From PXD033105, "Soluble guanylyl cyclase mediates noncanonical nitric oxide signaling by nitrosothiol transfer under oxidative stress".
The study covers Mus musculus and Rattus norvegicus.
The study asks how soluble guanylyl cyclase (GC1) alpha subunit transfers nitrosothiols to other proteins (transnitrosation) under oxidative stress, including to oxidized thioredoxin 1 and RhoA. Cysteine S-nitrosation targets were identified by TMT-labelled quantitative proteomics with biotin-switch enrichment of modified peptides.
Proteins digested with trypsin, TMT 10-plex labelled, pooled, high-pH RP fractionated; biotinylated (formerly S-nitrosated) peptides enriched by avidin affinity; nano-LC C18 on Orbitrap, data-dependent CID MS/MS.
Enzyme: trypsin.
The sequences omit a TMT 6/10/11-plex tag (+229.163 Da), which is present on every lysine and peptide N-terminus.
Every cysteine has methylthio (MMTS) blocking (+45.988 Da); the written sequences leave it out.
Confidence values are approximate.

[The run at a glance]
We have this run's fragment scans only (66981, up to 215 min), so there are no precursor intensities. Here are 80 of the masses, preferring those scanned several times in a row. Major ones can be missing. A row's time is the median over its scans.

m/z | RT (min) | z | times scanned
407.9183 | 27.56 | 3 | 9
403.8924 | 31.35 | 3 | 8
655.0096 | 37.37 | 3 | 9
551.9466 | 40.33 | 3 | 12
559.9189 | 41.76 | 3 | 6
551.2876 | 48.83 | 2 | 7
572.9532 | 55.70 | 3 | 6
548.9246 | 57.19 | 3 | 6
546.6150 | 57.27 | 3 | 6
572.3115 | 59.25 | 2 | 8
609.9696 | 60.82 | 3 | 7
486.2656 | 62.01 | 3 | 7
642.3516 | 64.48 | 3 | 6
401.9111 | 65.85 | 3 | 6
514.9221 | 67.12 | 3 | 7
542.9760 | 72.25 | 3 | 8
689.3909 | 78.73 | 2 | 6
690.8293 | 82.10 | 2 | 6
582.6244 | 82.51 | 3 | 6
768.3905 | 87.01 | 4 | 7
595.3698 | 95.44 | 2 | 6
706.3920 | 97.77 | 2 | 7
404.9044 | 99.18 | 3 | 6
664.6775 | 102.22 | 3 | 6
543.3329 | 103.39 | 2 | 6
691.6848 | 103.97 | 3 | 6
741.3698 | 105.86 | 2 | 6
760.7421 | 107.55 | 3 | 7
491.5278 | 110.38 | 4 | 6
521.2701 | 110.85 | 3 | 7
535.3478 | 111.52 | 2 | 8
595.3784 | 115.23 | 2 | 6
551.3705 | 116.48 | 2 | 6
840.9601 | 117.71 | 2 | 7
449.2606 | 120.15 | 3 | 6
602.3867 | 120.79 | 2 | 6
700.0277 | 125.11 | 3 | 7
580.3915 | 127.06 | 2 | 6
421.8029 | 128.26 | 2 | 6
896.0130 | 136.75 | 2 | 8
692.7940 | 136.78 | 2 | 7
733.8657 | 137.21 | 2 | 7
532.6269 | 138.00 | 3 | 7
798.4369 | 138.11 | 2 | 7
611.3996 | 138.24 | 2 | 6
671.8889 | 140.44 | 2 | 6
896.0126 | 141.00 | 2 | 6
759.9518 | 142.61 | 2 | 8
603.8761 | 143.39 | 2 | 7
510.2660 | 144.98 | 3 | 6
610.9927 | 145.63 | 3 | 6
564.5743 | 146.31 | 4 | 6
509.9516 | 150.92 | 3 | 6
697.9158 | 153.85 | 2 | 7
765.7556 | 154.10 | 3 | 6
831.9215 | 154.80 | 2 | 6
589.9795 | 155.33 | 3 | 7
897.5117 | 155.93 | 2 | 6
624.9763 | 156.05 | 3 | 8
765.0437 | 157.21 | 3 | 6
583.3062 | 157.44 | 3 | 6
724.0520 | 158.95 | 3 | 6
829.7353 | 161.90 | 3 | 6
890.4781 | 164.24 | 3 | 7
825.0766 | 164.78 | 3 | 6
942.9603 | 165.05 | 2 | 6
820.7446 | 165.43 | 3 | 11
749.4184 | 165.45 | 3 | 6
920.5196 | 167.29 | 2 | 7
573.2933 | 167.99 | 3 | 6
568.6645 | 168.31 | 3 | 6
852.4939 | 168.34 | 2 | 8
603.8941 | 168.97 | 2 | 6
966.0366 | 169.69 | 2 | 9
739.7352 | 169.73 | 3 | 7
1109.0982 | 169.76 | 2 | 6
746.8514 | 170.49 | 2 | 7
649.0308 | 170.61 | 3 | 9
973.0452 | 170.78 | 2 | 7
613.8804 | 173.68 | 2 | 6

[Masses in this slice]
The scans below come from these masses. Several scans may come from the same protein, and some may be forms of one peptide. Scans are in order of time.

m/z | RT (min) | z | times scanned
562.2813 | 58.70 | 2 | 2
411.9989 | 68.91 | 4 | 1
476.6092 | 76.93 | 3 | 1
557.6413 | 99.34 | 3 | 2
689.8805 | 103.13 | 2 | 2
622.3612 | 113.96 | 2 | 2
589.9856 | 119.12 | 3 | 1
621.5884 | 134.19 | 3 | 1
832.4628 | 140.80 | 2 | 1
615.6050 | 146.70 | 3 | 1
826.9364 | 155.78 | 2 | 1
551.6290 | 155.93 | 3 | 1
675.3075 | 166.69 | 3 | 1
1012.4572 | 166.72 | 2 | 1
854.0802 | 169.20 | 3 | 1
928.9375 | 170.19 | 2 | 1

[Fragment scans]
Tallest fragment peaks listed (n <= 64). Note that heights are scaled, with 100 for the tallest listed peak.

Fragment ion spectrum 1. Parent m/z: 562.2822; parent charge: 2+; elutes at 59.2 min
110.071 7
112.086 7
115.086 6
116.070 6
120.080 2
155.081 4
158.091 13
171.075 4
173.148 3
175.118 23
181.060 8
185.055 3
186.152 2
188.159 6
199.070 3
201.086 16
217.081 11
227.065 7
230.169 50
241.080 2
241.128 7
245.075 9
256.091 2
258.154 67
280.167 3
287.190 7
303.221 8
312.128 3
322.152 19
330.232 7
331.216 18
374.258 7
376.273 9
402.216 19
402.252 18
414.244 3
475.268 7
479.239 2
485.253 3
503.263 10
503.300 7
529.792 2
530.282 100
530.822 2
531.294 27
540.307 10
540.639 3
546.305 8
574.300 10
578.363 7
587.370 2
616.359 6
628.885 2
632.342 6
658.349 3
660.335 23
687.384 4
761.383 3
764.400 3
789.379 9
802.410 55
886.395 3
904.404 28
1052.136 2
Ranked matches: {"GDTALDM(ox)R": "high, 99%"}
Fragment matches: 530.282 precursor-CH4SO²⁺, 258.154 y2-CH4SO, 802.410 b6, 230.169 whole tag, 175.118 y1, 322.152 y2, 402.216 b2, 158.091 y1-NH3, 503.263 b3, 574.300 b4, 546.305 a4, 287.190 b1, 475.268 a3, 112.086 imm. R-NH3, 687.384 b5, 485.253 b3-H2O, 658.349 y6-CH4SO

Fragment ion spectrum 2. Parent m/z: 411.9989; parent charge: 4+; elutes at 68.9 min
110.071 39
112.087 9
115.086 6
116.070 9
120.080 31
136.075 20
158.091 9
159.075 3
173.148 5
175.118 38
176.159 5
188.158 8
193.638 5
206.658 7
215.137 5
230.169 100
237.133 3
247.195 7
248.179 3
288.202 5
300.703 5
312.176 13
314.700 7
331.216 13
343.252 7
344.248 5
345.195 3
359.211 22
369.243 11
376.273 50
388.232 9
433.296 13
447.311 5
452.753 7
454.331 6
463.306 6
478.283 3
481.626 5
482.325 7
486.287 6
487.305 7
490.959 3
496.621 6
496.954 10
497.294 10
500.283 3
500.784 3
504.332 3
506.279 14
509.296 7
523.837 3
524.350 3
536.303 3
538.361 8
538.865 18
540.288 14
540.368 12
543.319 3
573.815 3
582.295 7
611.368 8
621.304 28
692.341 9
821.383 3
Ranked matches: {"RIELEENKR": "high, 99%"}
Fragment matches: 230.169 whole tag, 175.118 y1, 112.087 imm. R-NH3, 388.232 y4²⁺, 158.091 y1-NH3, 611.368 b3-NH3, 509.296 y6²⁺, 482.325 b2-NH3, 452.753 y5²⁺, 314.700 b3²⁺, 193.638 b1²⁺, 500.784 y6-NH3²⁺, 573.815 y7²⁺, 500.283 b6²⁺, 490.959 b8³⁺

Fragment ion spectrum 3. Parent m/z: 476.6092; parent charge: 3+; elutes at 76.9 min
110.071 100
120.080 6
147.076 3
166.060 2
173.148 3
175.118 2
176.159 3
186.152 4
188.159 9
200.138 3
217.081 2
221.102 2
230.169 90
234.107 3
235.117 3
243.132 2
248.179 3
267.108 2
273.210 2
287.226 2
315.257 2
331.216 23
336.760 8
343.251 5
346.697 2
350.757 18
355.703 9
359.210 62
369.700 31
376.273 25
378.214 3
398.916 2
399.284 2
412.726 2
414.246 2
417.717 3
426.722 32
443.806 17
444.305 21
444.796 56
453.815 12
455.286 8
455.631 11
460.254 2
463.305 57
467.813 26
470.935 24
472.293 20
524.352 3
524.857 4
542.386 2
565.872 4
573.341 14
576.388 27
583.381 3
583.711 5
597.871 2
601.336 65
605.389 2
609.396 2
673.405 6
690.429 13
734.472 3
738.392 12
Ranked matches: {"EIEHNLSK": "high, 99%"}
Fragment matches: 110.071 imm. H, 230.169 whole tag, 601.336 b3, 359.210 b1, 463.305 y2, 426.722 b5²⁺, 369.700 b4²⁺, 576.388 y3, 376.273 y1, 470.935 precursor-NH3³⁺, 331.216 a1, 472.293 b2, 573.341 a3, 690.429 y4, 738.392 b4, 673.405 y4-NH3, 417.717 b5-H2O²⁺, 267.108 internal-EH, 414.246 y5²⁺, 243.132 internal-IE

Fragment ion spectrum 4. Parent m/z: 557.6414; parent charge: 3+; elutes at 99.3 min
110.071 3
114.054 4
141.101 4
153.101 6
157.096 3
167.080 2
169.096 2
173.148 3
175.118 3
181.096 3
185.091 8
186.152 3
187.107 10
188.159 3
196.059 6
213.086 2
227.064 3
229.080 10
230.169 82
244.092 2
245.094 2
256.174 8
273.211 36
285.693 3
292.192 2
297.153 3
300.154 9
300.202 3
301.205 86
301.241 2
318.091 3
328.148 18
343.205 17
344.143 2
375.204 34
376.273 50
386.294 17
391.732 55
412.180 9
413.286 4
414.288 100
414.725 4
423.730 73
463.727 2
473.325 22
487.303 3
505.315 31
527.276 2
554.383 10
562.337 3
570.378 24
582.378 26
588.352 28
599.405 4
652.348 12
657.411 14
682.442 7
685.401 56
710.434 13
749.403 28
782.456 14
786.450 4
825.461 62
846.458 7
Ranked matches: {"ALPAQDPPM(ox)EK": "high, 99%"}
Fragment matches: 414.288 b2, 301.205 b1, 230.169 whole tag, 423.730 y5²⁺, 825.461 b6, 685.401 y4-CH4SO, 391.732 y5-CH4SO²⁺, 376.273 y1, 273.211 a1, 375.204 y4²⁺, 505.315 y2, 749.403 y4, 588.352 y3-CH4SO, 582.378 b4, 386.294 a2, 343.205 y4-CH4SO²⁺, 782.456 y5-CH4SO, 710.434 b5, 652.348 y3, 554.383 a4, 412.180 internal-PAQD, 185.091 internal-DP-CO, 682.442 a5, 846.458 y5, 414.725 y5-H2O²⁺, 141.101 internal-PA-CO, 487.303 y2-H2O, 297.153 internal-PAQ, 245.094 internal-PM(ox), 169.096 internal-PA, 244.092 internal-QD, 213.086 internal-DP

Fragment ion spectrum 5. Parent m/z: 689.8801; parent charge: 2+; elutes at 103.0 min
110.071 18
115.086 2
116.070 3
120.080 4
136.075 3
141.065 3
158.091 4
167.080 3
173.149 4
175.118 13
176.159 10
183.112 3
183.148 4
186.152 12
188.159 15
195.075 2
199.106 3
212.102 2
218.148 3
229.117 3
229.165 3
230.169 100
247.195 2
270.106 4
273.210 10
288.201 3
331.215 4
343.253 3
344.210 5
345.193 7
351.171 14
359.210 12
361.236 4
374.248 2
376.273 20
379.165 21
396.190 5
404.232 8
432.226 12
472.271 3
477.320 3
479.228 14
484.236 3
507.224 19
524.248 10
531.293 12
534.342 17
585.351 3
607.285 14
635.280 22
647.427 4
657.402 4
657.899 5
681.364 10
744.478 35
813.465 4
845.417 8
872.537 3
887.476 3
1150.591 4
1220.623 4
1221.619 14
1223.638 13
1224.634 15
Ranked matches: {"CQQPIGTK": "high, 99%"}
Fragment matches: 230.169 whole tag, 744.478 y5, 635.280 b3, 379.165 b1, 376.273 y1, 507.224 b2, 534.342 y3, 351.171 a1, 607.285 a3, 479.228 a2, 681.364 precursor-NH3²⁺, 845.417 b5, 647.427 y4, 477.320 y2, 872.537 y6

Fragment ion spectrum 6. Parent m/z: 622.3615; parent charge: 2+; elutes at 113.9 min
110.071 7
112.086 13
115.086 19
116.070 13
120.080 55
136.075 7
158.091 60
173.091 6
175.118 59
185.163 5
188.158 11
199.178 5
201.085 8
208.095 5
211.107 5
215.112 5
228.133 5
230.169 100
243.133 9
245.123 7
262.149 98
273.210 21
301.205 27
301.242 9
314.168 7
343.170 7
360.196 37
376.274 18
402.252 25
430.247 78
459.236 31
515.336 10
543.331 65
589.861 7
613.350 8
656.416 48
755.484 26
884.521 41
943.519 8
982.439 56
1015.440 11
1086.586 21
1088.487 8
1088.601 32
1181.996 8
Ranked matches: {"AELLVEQGR": "high, 99%"}
Fragment matches: 230.169 whole tag, 430.247 b2, 543.331 b3, 158.091 y1-NH3, 175.118 y1, 656.416 b4, 884.521 b6, 360.196 y3, 301.205 b1, 755.484 b5, 402.252 a2, 273.210 a1, 112.086 imm. R-NH3, 515.336 a3, 243.133 internal-EL, 943.519 y8, 613.350 precursor-H2O²⁺, 245.123 y4²⁺, 343.170 y3-NH3, 215.112 y2-NH3

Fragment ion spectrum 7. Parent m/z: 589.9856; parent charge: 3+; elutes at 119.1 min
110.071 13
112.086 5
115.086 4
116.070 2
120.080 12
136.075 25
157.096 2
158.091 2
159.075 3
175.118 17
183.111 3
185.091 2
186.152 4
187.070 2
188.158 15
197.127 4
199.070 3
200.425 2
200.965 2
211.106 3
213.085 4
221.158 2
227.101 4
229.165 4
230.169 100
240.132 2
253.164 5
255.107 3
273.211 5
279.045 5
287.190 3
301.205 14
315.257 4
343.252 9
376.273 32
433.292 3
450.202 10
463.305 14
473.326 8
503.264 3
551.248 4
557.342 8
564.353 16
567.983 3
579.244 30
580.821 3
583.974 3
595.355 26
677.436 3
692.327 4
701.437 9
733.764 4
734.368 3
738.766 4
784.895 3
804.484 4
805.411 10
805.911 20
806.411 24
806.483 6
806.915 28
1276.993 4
Ranked matches: {"ACEIRDQITSK": "high, 99%"}
Fragment matches: 230.169 whole tag, 376.273 y1, 579.244 b3, 595.355 y8²⁺, 564.353 y3, 463.305 y2, 301.205 b1, 450.202 b2, 112.086 imm. R-NH3, 273.211 a1, 551.248 a3, 692.327 b4, 734.368 y10²⁺, 677.436 y4

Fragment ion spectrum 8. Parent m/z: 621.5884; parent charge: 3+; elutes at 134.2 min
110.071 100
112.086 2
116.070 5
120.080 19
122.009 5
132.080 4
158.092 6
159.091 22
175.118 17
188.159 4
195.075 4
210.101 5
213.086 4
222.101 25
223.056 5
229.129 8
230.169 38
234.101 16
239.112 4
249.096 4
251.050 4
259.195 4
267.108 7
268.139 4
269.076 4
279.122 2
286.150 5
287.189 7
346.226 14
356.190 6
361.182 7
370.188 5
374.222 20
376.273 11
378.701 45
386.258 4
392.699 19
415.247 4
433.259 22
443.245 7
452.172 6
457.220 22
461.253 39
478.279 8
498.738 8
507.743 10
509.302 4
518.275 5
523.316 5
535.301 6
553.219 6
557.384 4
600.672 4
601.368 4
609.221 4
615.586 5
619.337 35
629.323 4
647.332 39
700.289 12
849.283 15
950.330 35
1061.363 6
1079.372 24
Ranked matches: {"GSSWHETCFTCQR": "high, 99%"}
Fragment matches: 110.071 imm. H, 647.332 b4, 461.253 b3, 230.169 whole tag, 619.337 a4, 950.330 y7, 1079.372 y8, 457.220 b6²⁺, 433.259 a3, 159.091 imm. W, 374.222 b2, 120.080 imm. F, 392.699 b5²⁺, 175.118 y1, 849.283 y6, 346.226 a2, 700.289 y5, 507.743 b7²⁺, 498.738 b7-H2O²⁺, 287.189 b1, 443.245 b3-H2O, 267.108 internal-HE, 158.092 y1-NH3, 1061.363 y8-H2O, 452.172 y3, 553.219 y4, 223.056 internal-TC-CO, 286.150 y2-NH3, 615.586 precursor-H2O³⁺, 249.096 internal-HE-H2O, 251.050 internal-TC, 629.323 b4-H2O, 259.195 a1, 239.112 internal-HE-CO, 112.086 imm. R-NH3

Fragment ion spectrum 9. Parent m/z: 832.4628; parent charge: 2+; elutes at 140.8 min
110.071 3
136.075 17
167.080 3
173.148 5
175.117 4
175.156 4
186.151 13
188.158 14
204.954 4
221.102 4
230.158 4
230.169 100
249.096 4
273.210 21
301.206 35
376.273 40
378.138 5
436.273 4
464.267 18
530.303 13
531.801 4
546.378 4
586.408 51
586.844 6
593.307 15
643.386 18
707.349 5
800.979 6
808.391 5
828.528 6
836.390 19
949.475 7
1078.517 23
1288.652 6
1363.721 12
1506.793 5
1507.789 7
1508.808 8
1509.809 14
Ranked matches: {"AYENELEPLK": "high, 99%"}
Fragment matches: 230.169 whole tag, 586.408 y3, 376.273 y1, 301.206 b1, 1078.517 b7, 273.210 a1, 836.390 b5, 464.267 b2, 136.075 imm. Y, 593.307 b3, 1363.721 y9, 949.475 b6, 828.528 y5, 1288.652 b9, 707.349 b4, 436.273 a2

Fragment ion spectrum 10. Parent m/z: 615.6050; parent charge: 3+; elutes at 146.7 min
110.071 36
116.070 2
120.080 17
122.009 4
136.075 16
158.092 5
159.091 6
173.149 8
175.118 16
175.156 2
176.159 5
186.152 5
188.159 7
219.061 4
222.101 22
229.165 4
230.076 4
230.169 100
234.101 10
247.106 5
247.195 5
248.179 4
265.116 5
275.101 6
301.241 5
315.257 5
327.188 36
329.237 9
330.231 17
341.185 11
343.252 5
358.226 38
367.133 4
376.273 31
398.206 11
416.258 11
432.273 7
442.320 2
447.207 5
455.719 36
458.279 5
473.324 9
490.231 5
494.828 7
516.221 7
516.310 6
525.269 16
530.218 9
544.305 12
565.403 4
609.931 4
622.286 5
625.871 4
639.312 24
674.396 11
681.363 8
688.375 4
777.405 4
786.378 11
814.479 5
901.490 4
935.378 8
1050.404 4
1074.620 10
Ranked matches: {"QWHNDCFNCK": "high, 99%"}
Fragment matches: 230.169 whole tag, 358.226 b1, 110.071 imm. H, 455.719 b5²⁺, 376.273 y1, 639.312 y3, 120.080 imm. F, 330.231 a1, 525.269 y2, 544.305 b2, 341.185 b3²⁺, 786.378 y4, 398.206 b4²⁺, 530.218 b6²⁺, 681.363 b3, 935.378 y5, 516.310 a2, 159.091 imm. W, 447.207 b5-NH3²⁺, 622.286 y3-NH3, 230.076 internal-ND, 609.931 precursor-NH3³⁺, 367.133 internal-HND, 1050.404 y6

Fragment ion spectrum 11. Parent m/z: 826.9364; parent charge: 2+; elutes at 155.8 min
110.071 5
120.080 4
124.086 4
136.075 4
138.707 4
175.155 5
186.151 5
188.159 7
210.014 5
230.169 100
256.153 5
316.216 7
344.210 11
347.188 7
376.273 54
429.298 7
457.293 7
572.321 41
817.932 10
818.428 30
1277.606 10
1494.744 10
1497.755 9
Ranked matches: {"NIDQCSEIVK": "fairly high, 90%"}
Fragment matches: 230.169 whole tag, 376.273 y1, 572.321 b3, 818.428 precursor-NH3²⁺, 344.210 b1, 1277.606 b9, 817.932 precursor-H2O²⁺, 429.298 a2, 316.216 a1, 457.293 b2

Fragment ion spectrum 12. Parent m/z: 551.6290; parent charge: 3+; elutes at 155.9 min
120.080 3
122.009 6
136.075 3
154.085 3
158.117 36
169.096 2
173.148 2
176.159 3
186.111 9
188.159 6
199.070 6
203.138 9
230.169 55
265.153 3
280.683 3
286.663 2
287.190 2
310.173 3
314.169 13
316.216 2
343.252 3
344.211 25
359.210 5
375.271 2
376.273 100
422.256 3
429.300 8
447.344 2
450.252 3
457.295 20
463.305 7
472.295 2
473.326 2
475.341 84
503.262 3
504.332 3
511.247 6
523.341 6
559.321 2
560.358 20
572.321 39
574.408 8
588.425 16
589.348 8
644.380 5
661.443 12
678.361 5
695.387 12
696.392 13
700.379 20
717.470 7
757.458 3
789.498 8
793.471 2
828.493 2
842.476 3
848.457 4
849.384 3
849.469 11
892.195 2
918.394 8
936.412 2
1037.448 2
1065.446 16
The same neutral mass as scan 11, in a different charge state and at about the same time. Recurring here: that scan's b1, b2, b3 and y1.
Ranked matches: {"NIDQCSEIVK": "high, 99%"}
Fragment matches: 376.273 y1, 475.341 y2, 230.169 whole tag, 572.321 b3, 344.211 b1, 700.379 b4, 457.295 b2, 1065.446 b7, 588.425 y3, 429.300 a2, 918.394 b6-H2O, 717.470 y4, 849.384 b5, 1037.448 a7, 316.216 a1, 936.412 b6

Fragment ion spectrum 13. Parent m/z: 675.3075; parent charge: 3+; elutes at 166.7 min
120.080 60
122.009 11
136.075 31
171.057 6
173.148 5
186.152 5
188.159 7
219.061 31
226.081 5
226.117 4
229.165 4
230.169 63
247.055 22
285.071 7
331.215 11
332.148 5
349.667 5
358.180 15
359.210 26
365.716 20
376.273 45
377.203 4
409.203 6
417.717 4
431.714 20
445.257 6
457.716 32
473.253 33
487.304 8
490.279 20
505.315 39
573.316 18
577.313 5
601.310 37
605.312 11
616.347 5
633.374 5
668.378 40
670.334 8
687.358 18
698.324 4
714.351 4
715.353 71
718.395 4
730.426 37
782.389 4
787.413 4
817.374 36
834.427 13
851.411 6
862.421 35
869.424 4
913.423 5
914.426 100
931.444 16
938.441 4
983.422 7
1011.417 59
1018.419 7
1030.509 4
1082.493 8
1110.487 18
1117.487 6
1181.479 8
Ranked matches: {"ENQNFCVPCYEK": "high, 99%"}
Fragment matches: 914.426 y5, 715.353 b4, 230.169 whole tag, 120.080 imm. F, 1011.417 b6, 376.273 y1, 668.378 y3, 505.315 y2, 601.310 b3, 817.374 y4, 862.421 b5, 473.253 b2, 457.716 y5²⁺, 136.075 imm. Y, 219.061 internal-PC-CO, 359.210 b1, 247.055 internal-PC, 573.316 a3, 1110.487 b7, 687.358 a4, 834.427 a5, 331.215 a1, 1082.493 a7, 487.304 y2-H2O, 983.422 a6, 445.257 a2, 698.324 b4-NH3

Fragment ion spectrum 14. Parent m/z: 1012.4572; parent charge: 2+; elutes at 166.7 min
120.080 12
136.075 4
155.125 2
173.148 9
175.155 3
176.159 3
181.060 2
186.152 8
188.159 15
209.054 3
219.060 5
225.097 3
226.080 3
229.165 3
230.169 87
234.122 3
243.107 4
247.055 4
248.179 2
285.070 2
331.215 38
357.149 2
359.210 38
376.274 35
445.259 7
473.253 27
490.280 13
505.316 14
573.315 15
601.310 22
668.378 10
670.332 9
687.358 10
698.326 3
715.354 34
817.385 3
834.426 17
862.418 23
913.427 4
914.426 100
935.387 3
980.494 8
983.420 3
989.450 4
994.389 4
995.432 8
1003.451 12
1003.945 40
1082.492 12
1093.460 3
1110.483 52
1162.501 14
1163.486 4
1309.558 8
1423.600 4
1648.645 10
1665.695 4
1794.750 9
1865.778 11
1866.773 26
Same neutral mass as scan 13, in a different charge state and at about the same time. The peaks in common include that scan's b3, b4, b5, b7, y1, y2, y3 and y5.
Ranked matches: {"ENQNFCVPCYEK": "high, 99%"}
Fragment matches: 914.426 y5, 230.169 whole tag, 1110.483 b7, 1003.945 precursor-NH3²⁺, 359.210 b1, 331.215 a1, 376.274 y1, 715.354 b4, 473.253 b2, 862.418 b5, 601.310 b3, 834.426 a5, 573.315 a3, 505.316 y2, 1003.451 precursor-H2O²⁺, 120.080 imm. F, 1082.492 a7, 687.358 a4, 1648.645 b11, 668.378 y3, 1309.558 y8, 445.259 a2, 219.060 internal-PC-CO, 243.107 internal-NQ, 1665.695 y11, 136.075 imm. Y, 247.055 internal-PC, 994.389 b6-NH3, 1423.600 y9, 1093.460 b7-NH3, 698.326 b4-NH3, 357.149 internal-NQN

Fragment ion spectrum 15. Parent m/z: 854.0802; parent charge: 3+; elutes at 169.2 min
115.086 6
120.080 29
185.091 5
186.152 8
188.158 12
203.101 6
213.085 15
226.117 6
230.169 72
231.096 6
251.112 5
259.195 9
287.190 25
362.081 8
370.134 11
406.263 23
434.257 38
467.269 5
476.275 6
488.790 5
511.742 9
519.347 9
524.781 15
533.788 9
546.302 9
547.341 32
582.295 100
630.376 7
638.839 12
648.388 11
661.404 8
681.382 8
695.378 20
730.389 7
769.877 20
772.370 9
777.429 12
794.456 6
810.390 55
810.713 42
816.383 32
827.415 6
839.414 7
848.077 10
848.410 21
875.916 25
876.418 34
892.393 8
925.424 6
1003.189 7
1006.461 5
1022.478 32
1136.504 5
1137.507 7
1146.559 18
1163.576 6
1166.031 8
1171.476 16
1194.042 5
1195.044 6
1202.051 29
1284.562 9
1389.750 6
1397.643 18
Ranked matches: {"GFLTERDDILCPDCGKDI": "high, 99%"}
Fragment matches: 582.295 b8²⁺, 230.169 whole tag, 434.257 b2, 876.418 b13²⁺ 13C, 1022.478 y7, 547.341 b3, 120.080 imm. F, 287.190 b1, 875.916 b13²⁺, 406.263 a2, 848.410 precursor-H2O³⁺ 13C, 695.378 b10²⁺, 769.877 b11²⁺, 1146.559 b8-NH3, 1397.643 y10, 1171.476 y8, 213.085 internal-PD, 524.781 b7²⁺, 638.839 b9²⁺, 777.429 b5, 648.388 b4, 848.077 precursor-H2O³⁺, 1284.562 y9, 511.742 y7²⁺, 519.347 a3, 259.195 a1, 362.081 internal-CPD, 661.404 y4, 892.393 y13²⁺, 630.376 b4-H2O, 231.096 internal-TE, 1163.576 b8, 925.424 y6, 203.101 internal-TE-CO, 1389.750 b10, 185.091 internal-PD-CO, 467.269 b6²⁺

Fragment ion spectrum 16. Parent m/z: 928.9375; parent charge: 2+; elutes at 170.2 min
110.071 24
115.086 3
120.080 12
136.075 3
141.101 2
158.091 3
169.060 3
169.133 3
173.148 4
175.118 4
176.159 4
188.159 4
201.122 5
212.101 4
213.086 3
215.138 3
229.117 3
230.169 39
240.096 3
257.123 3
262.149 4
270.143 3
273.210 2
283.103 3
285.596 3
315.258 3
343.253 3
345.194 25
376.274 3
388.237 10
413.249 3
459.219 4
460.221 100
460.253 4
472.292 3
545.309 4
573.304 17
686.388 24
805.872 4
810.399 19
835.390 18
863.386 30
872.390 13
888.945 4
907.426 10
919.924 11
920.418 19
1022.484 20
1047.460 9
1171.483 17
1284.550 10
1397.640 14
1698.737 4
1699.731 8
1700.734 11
Compared with scan 15, this peptide measures about 703.36 Da lighter. Shared peaks include that scan's y7, y8, y9 and y10. Moved by the same mass: scan 15's b8 to 460.221 (b2 here), b10 to 686.388 (b4 here).
Ranked matches: {"DDILCPDCGKDI": "fairly high, 90%"}
Fragment matches: 460.221 b2, 230.169 whole tag, 863.386 b11²⁺, 345.194 b1, 686.388 b4, 1022.484 y7, 810.399 y5, 920.418 precursor-NH3²⁺, 835.390 b5, 1171.483 y8, 573.304 b3, 1397.640 y10, 919.924 precursor-H2O²⁺, 1284.550 y9, 1047.460 b7, 805.872 b10²⁺, 545.309 a3, 229.117 y2-H2O, 213.086 internal-PD

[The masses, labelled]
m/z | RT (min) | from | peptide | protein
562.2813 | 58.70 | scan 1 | GDTALDM(ox)R | Rad50
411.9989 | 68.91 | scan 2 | RIELEENKR | Rnf10
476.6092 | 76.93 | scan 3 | EIEHNLSK | Rad50
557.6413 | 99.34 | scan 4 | ALPAQDPPM(ox)EK | Hspb7
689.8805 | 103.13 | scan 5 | CQQPIGTK | Fhl2
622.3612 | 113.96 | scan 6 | AELLVEQGR | Rad50
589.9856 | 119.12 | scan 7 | ACEIRDQITSK | Rad50
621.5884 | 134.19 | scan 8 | GSSWHETCFTCQR | Fhl2
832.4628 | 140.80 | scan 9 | AYENELEPLK | Rad50
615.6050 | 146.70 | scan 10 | QWHNDCFNCK | Fhl2
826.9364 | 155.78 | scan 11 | NIDQCSEIVK | Rad50
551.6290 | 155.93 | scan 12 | NIDQCSEIVK | Rad50
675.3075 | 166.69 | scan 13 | ENQNFCVPCYEK | Fhl2
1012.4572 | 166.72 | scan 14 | ENQNFCVPCYEK | Fhl2
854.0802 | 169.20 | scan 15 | GFLTERDDILCPDCGKDI | Fhl2
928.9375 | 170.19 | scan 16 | DDILCPDCGKDI | Fhl2

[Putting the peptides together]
- Scans 1, 3, 6, 7, 9, 11 and 12: 6 peptides of DNA repair protein RAD50 (Rad50, Q9JIL8, Rattus norvegicus). These scans cover residues 220-230, 243-252, 257-264, 344-352, 1191-1198 and 1292-1301 of its 1312 residues.
- Scans 5, 8, 10, 13, 14, 15 and 16: 6 peptides of Four and a half LIM domains protein 2 (Fhl2, O35115, Rattus norvegicus). These scans cover residues 119-139, 145-156, 243-252 and 262-279 of its 279 residues.